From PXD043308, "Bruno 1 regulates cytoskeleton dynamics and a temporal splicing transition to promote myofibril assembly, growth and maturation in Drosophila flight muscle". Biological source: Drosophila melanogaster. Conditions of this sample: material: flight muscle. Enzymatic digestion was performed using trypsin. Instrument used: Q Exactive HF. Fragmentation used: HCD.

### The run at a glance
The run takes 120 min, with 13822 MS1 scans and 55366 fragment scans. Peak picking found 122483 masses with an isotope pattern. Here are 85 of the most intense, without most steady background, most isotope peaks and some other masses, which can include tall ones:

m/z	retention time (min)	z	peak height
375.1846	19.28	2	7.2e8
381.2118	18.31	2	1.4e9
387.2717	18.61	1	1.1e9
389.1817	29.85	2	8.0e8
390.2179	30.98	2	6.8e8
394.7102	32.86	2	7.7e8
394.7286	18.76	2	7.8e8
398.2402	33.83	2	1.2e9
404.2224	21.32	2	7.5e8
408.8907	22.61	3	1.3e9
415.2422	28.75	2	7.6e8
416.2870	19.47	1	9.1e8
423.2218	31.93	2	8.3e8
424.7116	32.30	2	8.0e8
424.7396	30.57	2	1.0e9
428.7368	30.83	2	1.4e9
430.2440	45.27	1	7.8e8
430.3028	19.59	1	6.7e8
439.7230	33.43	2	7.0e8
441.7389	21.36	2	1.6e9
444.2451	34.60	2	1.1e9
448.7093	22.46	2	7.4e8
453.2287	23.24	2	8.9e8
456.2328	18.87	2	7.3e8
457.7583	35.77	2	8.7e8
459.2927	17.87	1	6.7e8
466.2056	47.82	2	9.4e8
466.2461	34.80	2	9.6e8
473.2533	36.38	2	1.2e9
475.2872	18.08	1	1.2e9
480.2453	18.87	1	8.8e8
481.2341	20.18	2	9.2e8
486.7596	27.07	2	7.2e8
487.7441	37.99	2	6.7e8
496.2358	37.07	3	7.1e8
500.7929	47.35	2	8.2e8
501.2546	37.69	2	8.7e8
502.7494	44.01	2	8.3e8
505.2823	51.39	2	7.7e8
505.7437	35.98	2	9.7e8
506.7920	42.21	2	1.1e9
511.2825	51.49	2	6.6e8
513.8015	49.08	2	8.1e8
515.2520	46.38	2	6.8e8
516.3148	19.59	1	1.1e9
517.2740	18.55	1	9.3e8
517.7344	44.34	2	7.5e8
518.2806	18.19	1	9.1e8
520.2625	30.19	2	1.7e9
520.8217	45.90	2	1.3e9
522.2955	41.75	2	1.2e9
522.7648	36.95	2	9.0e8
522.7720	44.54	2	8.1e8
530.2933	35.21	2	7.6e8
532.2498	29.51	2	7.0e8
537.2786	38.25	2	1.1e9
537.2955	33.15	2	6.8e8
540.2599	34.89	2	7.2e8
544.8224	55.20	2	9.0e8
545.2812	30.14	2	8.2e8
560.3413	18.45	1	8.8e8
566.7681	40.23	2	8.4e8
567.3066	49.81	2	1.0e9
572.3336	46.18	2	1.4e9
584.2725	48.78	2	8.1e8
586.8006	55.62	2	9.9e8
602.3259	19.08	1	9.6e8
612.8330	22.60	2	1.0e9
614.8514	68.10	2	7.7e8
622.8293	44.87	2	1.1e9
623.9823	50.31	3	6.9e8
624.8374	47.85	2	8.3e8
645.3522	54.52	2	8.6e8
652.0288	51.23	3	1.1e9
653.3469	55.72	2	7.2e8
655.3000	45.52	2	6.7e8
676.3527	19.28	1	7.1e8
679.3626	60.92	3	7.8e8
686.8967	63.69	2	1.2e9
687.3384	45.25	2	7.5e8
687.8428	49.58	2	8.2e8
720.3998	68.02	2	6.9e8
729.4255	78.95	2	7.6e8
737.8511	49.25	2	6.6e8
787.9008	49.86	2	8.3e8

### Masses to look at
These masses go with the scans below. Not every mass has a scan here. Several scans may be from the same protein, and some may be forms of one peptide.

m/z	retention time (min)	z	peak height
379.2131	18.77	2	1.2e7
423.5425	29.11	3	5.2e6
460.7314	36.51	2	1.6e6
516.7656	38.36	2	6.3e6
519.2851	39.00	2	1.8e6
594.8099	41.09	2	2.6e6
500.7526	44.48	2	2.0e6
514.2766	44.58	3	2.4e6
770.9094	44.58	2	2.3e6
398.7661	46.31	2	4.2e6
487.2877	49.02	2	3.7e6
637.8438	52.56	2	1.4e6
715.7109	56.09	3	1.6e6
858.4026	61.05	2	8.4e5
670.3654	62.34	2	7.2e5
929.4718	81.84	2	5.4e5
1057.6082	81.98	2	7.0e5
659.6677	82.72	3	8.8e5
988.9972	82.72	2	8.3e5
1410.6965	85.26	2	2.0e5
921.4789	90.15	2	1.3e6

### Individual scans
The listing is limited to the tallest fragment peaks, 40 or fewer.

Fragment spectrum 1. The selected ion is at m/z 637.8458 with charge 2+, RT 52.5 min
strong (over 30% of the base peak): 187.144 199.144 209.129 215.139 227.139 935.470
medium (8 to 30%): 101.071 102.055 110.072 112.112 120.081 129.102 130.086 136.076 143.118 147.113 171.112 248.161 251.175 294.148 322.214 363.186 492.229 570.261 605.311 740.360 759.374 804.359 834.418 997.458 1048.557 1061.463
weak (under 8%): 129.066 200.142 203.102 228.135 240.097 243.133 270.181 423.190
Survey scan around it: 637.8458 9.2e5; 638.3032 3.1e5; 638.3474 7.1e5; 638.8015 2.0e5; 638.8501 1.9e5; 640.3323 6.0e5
Top hit: GIVFVNGENLGR [probable, 90%]
Source protein: Beta-galactosidase (Ect3, Q9VGE7)
Marked peaks:
- imm. E, 102.055
- imm. F, 120.081
- a2, 143.118
- b2, 171.112
- b3, 270.181
- y7, 759.374

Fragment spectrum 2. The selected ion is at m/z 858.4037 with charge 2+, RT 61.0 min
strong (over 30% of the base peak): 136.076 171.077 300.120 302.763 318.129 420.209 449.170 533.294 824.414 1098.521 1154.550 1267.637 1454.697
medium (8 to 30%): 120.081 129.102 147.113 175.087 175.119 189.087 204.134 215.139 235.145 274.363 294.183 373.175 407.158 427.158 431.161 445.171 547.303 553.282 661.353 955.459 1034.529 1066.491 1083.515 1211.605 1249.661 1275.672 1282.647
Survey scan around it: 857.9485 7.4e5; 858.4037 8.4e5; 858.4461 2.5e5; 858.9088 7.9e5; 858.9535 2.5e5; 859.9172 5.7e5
Top hit: STEMIAQMYQLTDGK [confident, 99%]
Source protein: Dihydroorotate dehydrogenase (quinone), mitochondrial (Dhod, P32748)
Marked peaks:
- y1-H2O, 129.102
- imm. Y, 136.076
- y1, 147.113
- b2-H2O, 171.077
- b2, 189.087
- y2, 204.134
- internal-LT, 215.139
- b3-H2O, 300.120
- b3, 318.129
- y4, 420.209
- b4-H2O, 431.161
- b4, 449.170
- y5, 533.294
- y6, 661.353
- y7, 824.414
- y8, 955.459
- y9-NH3, 1066.491
- y9, 1083.515
- y10, 1154.550
- y11, 1267.637

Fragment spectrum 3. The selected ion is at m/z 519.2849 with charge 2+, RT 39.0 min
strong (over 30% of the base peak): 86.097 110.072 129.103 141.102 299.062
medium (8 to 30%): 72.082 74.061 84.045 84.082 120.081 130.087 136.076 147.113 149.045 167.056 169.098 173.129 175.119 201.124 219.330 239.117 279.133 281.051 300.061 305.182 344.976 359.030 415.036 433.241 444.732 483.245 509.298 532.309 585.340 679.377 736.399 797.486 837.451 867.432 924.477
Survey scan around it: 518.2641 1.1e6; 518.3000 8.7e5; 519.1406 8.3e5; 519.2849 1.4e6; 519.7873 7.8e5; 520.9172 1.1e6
Top hit: LSTGFVQSAK [confident, 99%]
Source protein: Beta-galactosidase (Ect3, Q9VGE7)
Marked peaks:
- imm. V, 72.082
- imm. T, 74.061
- imm. Q-NH3, 84.045
- imm. K-NH3, 84.082
- imm. L/I, 86.097
- imm. F, 120.081
- y1-H2O, 129.103
- y1-NH3, 130.087
- y1, 147.113
- a2, 173.129
- b2, 201.124
- y3, 305.182
- y4, 433.241
- y5, 532.309
- y6, 679.377
- y7, 736.399
- y8, 837.451
- y9, 924.477

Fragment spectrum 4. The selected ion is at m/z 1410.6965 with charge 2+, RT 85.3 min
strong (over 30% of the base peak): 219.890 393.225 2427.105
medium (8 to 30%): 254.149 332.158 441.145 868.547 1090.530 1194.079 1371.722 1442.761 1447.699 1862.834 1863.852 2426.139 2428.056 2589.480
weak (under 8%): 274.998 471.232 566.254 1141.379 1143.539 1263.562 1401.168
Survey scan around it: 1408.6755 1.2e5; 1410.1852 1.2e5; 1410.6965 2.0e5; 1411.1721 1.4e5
Top hit: HFESNWIYWLAPLSSSAITAYAYK via the M+2 peak [possible, 60%]
Source protein: Entomoglyceroporin 4, isoform F (Eglp4, A0A0B4KFZ1), if the peptide is right
Marked peaks:
- b9, 1263.562
- y13, 1371.722
- precursor-NH3 2+, 1401.168
- y14, 1442.761
- b11, 1447.699

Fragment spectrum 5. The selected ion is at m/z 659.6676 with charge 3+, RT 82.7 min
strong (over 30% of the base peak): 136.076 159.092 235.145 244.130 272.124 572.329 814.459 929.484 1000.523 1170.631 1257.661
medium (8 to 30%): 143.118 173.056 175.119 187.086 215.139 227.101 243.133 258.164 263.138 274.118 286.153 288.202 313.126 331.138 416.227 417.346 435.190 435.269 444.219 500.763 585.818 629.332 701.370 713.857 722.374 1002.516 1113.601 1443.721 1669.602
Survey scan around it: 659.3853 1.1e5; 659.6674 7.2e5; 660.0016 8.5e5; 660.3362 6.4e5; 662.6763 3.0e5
Top hit: DGVYVWSGIADLEHFIR [confident, 99%]
Source protein: Beta-galactosidase (Ect3, Q9VGE7)
Marked peaks:
- imm. Y, 136.076
- imm. W, 159.092
- b2, 173.056
- y1, 175.119
- internal-LE-CO, 215.139
- internal-VY-CO, 235.145
- internal-LE, 243.133
- a3, 244.130
- internal-VY, 263.138
- b3, 272.124
- internal-WS, 274.118
- internal-VW, 286.153
- y2, 288.202
- internal-WSG-H2O, 313.126
- internal-WSG, 331.138
- b4, 435.190
- y3, 435.269
- y8 2+, 500.763
- y4, 572.329
- y10 2+, 585.818
- y11 2+, 629.332
- y5, 701.370
- y12-NH3 2+, 713.857
- y12 2+, 722.374
- y6, 814.459
- y7, 929.484
- y8, 1000.523
- y9, 1113.601
- y10, 1170.631
- y11, 1257.661
- y12, 1443.721

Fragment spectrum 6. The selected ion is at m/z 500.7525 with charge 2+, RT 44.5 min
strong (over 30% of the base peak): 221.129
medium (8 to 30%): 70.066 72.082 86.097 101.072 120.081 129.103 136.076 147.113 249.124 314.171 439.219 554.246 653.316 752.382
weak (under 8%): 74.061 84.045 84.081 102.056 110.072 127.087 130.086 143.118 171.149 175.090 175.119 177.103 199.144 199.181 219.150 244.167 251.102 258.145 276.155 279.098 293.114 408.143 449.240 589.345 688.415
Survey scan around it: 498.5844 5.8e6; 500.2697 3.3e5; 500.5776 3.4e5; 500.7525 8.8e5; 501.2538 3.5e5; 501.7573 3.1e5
Top hit: TFVVDYEK [confident, 99%]
Source protein: Beta-galactosidase (Ect3, Q9VGE7)
Marked peaks:
- imm. V, 72.082
- a1, 74.061
- imm. E-H2O, 84.045
- imm. K-NH3, 84.081
- imm. E, 102.056
- imm. F, 120.081
- y1-H2O, 129.103
- y1-NH3, 130.086
- imm. Y, 136.076
- y1, 147.113
- internal-VV-CO, 171.149
- internal-VV, 199.144
- a2, 221.129
- b2, 249.124
- internal-DY-CO, 251.102
- y2-H2O, 258.145
- y2, 276.155
- internal-DY, 279.098
- internal-YE, 293.114
- internal-VVD, 314.171
- internal-DYE, 408.143
- y3, 439.219
- y4, 554.246
- y5, 653.316
- y6, 752.382

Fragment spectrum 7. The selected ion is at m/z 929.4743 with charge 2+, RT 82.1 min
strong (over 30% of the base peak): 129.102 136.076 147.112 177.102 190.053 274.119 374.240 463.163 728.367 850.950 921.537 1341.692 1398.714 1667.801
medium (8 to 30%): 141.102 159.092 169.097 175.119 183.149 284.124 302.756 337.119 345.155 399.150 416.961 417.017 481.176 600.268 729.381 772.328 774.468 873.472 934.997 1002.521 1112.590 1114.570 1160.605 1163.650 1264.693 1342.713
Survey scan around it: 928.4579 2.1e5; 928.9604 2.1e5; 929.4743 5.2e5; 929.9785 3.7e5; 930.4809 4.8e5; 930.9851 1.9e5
Top hit: [Acetyl]-M[Oxidation]FSGLTNQFTSLVGAVK [confident, 99%]
Source protein: Synapse-associated protein of 47 kDa (Sap47, Q960T2)
Marked peaks:
- y1-H2O, 129.102
- y1, 147.112
- b1, 190.053
- b2, 337.119
- y4, 374.240
- b4-H2O, 463.163
- b4, 481.176
- y8, 774.468
- y9, 921.537
- y11, 1163.650
- y12, 1264.693

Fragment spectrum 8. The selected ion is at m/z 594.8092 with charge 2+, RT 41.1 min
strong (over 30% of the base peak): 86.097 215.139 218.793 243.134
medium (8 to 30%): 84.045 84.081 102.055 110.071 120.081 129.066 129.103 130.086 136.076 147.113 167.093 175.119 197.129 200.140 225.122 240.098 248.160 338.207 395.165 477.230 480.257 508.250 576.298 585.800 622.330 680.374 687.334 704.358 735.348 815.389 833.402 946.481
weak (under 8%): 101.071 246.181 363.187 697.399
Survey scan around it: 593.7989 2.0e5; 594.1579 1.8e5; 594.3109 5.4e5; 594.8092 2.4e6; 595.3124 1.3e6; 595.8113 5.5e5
Top hit: ELLEQVNDTK [confident, 99%]
Source protein: Dihydroorotate dehydrogenase (quinone), mitochondrial (Dhod, P32748)
Marked peaks:
- imm. E-H2O, 84.045
- imm. K-NH3, 84.081
- imm. L/I, 86.097
- imm. Q, 101.071
- a1, 102.055
- y1-H2O, 129.103
- y1-NH3, 130.086
- y1, 147.113
- a2, 215.139
- b2-H2O, 225.122
- b2, 243.134
- y2, 248.160
- b3-H2O, 338.207
- y3, 363.187
- y4, 477.230
- y5, 576.298
- precursor-H2O 2+, 585.800
- y6-NH3, 687.334
- y6, 704.358
- y7-H2O, 815.389
- y7, 833.402
- y8, 946.481

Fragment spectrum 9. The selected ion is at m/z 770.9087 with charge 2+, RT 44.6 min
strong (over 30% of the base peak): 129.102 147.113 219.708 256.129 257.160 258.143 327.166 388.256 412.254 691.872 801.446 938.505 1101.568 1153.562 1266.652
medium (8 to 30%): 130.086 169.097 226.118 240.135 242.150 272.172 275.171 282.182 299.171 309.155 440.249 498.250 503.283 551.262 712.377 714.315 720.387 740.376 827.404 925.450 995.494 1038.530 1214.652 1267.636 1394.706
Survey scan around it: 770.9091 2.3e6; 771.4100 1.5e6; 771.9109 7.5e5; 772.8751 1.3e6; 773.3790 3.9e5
Top hit: TGPAIYHGQLDIQK [confident, 99%]
Source protein: Beta-galactosidase (Ect3, Q9VGE7)
Marked peaks:
- y1-H2O, 129.102
- y1-NH3, 130.086
- y1, 147.113
- internal-PA, 169.097
- internal-GPA, 226.118
- internal-QL, 242.150
- b3, 256.129
- y2-H2O, 257.160
- y2-NH3, 258.143
- y2, 275.171
- internal-PAI, 282.182
- a4, 299.171
- b4-H2O, 309.155
- b4, 327.166
- y3, 388.256
- a5, 412.254
- b5, 440.249
- y4, 503.283
- y12 2+, 691.872
- a7, 712.377
- y13 2+, 720.387
- b7, 740.376
- y7, 801.446
- b9, 925.450
- y8, 938.505
- b10, 1038.530
- y9, 1101.568
- b11, 1153.562
- y10, 1214.652
- b12, 1266.652
- b13, 1394.706

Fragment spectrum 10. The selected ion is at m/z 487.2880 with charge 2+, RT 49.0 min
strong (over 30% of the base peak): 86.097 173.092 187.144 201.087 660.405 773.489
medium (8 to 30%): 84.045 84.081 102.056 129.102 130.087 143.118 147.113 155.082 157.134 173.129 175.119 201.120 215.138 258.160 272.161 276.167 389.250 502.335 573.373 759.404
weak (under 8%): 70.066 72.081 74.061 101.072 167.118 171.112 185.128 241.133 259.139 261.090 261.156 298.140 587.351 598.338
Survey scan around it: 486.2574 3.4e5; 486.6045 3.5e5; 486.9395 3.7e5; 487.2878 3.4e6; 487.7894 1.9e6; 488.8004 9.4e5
Top hit: AELSALITR [confident, 99%]
Source protein: Dihydroorotate dehydrogenase (quinone), mitochondrial (Dhod, P32748)
Marked peaks:
- imm. T, 74.061
- imm. E-H2O, 84.045
- imm. L/I, 86.097
- imm. E, 102.056
- internal-AL-CO, 157.134
- a2, 173.092
- y1, 175.119
- internal-AL, 185.128
- internal-IT-CO, 187.144
- b2, 201.087
- internal-IT, 215.138
- y2-H2O, 258.160
- y2-NH3, 259.139
- internal-LSA, 272.161
- y2, 276.167
- y3, 389.250
- y4, 502.335
- y5, 573.373
- y6, 660.405
- y7, 773.489

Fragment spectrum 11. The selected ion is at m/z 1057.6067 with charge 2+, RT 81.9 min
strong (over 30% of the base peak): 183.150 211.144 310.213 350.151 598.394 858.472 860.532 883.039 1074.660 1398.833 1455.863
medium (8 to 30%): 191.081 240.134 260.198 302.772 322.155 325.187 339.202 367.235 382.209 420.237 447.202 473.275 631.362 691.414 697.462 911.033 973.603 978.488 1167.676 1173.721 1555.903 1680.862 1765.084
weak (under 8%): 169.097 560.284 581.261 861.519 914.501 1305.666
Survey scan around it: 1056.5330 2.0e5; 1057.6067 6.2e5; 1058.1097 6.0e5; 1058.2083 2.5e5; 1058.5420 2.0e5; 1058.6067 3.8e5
Top hit: YWPLVGPQVTLYVPAAVLK [confident, 99%]
Source protein: Beta-galactosidase (Ect3, Q9VGE7)
Marked peaks:
- internal-PA, 169.097
- internal-PL-CO, 183.150
- internal-PL, 211.144
- internal-PAA, 240.134
- y2, 260.198
- internal-PLV, 310.213
- a2, 322.155
- internal-PQV, 325.187
- internal-VPAA, 339.202
- b2, 350.151
- internal-PLVG, 367.235
- internal-VGPQ, 382.209
- b3, 447.202
- internal-LYVP, 473.275
- b4, 560.284
- y6, 598.394
- y13-NH3 2+, 691.414
- y7, 697.462
- y8, 860.532
- y17 2+, 883.039
- y9, 973.603
- y10, 1074.660
- y11, 1173.721
- y13, 1398.833
- y14, 1455.863
- y17, 1765.084

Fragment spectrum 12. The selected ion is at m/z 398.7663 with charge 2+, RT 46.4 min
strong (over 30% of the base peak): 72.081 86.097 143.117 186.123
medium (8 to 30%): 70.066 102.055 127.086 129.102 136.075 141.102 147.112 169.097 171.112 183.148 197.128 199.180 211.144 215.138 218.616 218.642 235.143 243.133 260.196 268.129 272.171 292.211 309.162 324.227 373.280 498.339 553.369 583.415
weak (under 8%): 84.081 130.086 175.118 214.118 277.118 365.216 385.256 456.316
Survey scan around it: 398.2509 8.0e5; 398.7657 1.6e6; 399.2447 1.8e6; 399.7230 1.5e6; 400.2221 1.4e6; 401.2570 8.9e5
Top hit: NVPILLK [probable, 90%]
Source protein: Dihydroorotate dehydrogenase (quinone), mitochondrial (Dhod, P32748)
Marked peaks:
- imm. P, 70.066
- imm. V, 72.081
- imm. K-NH3, 84.081
- imm. L/I, 86.097
- y1-H2O, 129.102
- y1-NH3, 130.086
- y1, 147.112
- internal-PI-CO, 183.148
- a2, 186.123
- internal-VP, 197.128
- internal-PI, 211.144
- b2, 214.118
- y2, 260.196
- y5 2+, 292.211
- internal-PIL, 324.227
- y3, 373.280
- y5, 583.415

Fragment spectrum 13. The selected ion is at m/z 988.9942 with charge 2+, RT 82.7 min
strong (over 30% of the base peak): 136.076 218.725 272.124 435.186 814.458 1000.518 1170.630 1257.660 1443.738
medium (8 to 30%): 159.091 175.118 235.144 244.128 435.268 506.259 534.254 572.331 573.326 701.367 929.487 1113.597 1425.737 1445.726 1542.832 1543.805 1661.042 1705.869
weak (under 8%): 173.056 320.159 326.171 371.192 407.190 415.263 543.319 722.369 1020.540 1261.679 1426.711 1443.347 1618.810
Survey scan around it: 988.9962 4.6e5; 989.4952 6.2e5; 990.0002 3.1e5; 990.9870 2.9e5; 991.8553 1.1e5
The same neutral mass as scan 5, at another charge and at about the same time. The peaks in common include scan 5's y6, y7, y8, y9, y10, y11, y12 and y12 2+.
Top hit: DGVYVWSGIADLEHFIR [confident, 99%]
Source protein: Beta-galactosidase (Ect3, Q9VGE7)
Marked peaks:
- imm. Y, 136.076
- imm. W, 159.091
- b2, 173.056
- y1, 175.118
- a3, 244.128
- b3, 272.124
- internal-GVY, 320.159
- a4, 407.190
- b4, 435.186
- y3, 435.268
- a5, 506.259
- b5, 534.254
- y4, 572.331
- y5, 701.367
- y12 2+, 722.369
- y6, 814.458
- y7, 929.487
- y8, 1000.518
- y9, 1113.597
- y10, 1170.630
- y11, 1257.660
- y12-H2O, 1425.737
- y12-NH3, 1426.711
- y12, 1443.738
- y13, 1542.832
- y14, 1705.869

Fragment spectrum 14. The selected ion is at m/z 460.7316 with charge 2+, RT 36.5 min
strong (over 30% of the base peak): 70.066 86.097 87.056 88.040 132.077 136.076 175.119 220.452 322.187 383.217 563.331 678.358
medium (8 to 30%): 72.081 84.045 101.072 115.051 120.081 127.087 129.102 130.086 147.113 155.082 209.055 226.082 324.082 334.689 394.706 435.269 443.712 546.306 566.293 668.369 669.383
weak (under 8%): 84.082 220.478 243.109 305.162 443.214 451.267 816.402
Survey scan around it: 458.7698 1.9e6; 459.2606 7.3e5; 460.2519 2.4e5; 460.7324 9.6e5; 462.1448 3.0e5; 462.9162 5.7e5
Top hit: NQDQLFR [confident, 99%]
Source protein: Dihydroorotate dehydrogenase (quinone), mitochondrial (Dhod, P32748)
Marked peaks:
- imm. Q-NH3, 84.045
- imm. L/I, 86.097
- a1, 87.056
- imm. D, 88.040
- imm. Q, 101.072
- imm. F, 120.081
- y1, 175.119
- b2-NH3, 226.082
- b2, 243.109
- y2-NH3, 305.162
- y2, 322.187
- y6-H2O 2+, 394.706
- y3, 435.269
- y4-NH3, 546.306
- y4, 563.331
- y5, 678.358

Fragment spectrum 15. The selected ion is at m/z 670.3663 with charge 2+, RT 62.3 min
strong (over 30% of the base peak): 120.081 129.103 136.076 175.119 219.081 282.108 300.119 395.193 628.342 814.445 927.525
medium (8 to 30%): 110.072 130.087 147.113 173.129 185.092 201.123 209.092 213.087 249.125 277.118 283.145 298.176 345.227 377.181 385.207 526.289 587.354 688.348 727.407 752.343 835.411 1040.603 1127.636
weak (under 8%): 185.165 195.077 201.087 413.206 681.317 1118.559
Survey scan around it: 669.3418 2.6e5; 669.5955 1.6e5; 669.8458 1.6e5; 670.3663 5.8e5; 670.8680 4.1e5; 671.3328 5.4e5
Top hit: DPSILSVPGLADR [confident, 99%]
Source protein: Beta-galactosidase (Ect3, Q9VGE7)
Marked peaks:
- internal-SI-CO, 173.129
- y1, 175.119
- a2, 185.092
- b2-H2O, 195.077
- internal-SI, 201.123
- b2, 213.087
- b3-H2O, 282.108
- internal-PSI, 298.176
- b3, 300.119
- a4, 385.207
- b4-H2O, 395.193
- b4, 413.206
- b5, 526.289
- y6, 628.342
- y7, 727.407
- y8, 814.445
- y9, 927.525
- y10, 1040.603
- y11, 1127.636

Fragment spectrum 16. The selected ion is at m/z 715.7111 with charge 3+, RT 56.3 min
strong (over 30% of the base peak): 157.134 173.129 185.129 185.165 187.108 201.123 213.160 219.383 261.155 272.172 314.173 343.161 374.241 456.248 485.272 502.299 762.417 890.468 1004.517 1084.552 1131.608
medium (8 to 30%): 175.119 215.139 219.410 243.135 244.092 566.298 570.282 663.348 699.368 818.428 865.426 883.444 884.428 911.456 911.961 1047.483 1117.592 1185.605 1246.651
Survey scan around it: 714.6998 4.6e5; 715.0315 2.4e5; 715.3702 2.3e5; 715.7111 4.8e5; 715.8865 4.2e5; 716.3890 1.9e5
Top hit: LVVVEYQQTPASQELHFR via the M+1 peak [probable, 85%]
Source protein: Beta-galactosidase (Ect3, Q9VGE7)
Marked peaks:
- y1, 175.119
- a2, 185.165
- b2, 213.160
- y9, 1084.552
- y10, 1185.605

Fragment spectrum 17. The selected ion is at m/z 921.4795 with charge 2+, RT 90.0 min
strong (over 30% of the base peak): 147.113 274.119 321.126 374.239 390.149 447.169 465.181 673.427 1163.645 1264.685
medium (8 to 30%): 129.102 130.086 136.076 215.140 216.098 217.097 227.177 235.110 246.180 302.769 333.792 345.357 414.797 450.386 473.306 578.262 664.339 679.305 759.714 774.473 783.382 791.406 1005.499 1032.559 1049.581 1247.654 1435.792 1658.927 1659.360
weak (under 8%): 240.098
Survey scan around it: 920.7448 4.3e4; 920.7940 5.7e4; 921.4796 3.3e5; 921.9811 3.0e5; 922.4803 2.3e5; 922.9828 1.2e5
Against scan 7, this peptide measures about 15.99 Da lighter. Shared peaks include that scan's y1, y4, y8, y11 and y12. Moved by the same mass: that scan's b2 to 321.126, b4 to 465.181.
Top hit: [Acetyl]-MFSGLTNQFTSLVGAVK [confident, 99%]
Source protein: Synapse-associated protein of 47 kDa (Sap47, Q960T2)
Marked peaks:
- y1-H2O, 129.102
- y1-NH3, 130.086
- y1, 147.113
- internal-LT, 215.140
- internal-TN, 216.098
- internal-FS-H2O, 217.097
- internal-FS, 235.110
- y2, 246.180
- b2, 321.126
- y4, 374.239
- b3-H2O, 390.149
- b4-H2O, 447.169
- b4, 465.181
- y5, 473.306
- b5, 578.262
- y7, 673.427
- b6, 679.305
- y8, 774.473
- y10-NH3, 1032.559
- y10, 1049.581
- y11, 1163.645
- y12-NH3, 1247.654
- y12, 1264.685

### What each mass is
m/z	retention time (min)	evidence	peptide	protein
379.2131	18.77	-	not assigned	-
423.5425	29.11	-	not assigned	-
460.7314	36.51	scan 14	NQDQLFR	Dhod
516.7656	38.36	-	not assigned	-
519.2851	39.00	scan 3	LSTGFVQSAK	Ect3
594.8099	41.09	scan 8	ELLEQVNDTK	Dhod
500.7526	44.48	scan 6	TFVVDYEK	Ect3
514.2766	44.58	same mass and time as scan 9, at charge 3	TGPAIYHGQLDIQK	Ect3
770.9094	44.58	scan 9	TGPAIYHGQLDIQK	Ect3
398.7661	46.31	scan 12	NVPILLK	Dhod
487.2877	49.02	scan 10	AELSALITR	Dhod
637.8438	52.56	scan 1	GIVFVNGENLGR	Ect3
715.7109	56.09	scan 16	LVVVEYQQTPASQELHFR via the M+1 peak	Ect3
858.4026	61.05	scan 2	STEMIAQMYQLTDGK	Dhod
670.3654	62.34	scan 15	DPSILSVPGLADR	Ect3
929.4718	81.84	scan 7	[Acetyl]-M[Oxidation]FSGLTNQFTSLVGAVK	Sap47
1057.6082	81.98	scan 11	YWPLVGPQVTLYVPAAVLK	Ect3
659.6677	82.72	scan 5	DGVYVWSGIADLEHFIR	Ect3
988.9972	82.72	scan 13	DGVYVWSGIADLEHFIR	Ect3
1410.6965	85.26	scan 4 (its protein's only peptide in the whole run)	HFESNWIYWLAPLSSSAITAYAYK via the M+2 peak (uncertain)	Eglp4, if the peptide is right (rests on one peptide)
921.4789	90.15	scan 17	[Acetyl]-MFSGLTNQFTSLVGAVK	Sap47

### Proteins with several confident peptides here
- Scans 1, 3, 5, 6, 9, 11, 13, 15 and 16: 8 peptides of Beta-galactosidase (Ect3, Q9VGE7). These scans cover residues 23-30, 85-101, 389-398, 424-436, 544-557, 574-604 and 610-627 of its 637 residues.
- Scans 2, 8, 10, 12 and 14: 5 peptides of Dihydroorotate dehydrogenase (quinone), mitochondrial (Dhod, P32748). These scans cover residues 41-47, 235-244, 252-258, 318-332 and 377-385 of its 405 residues.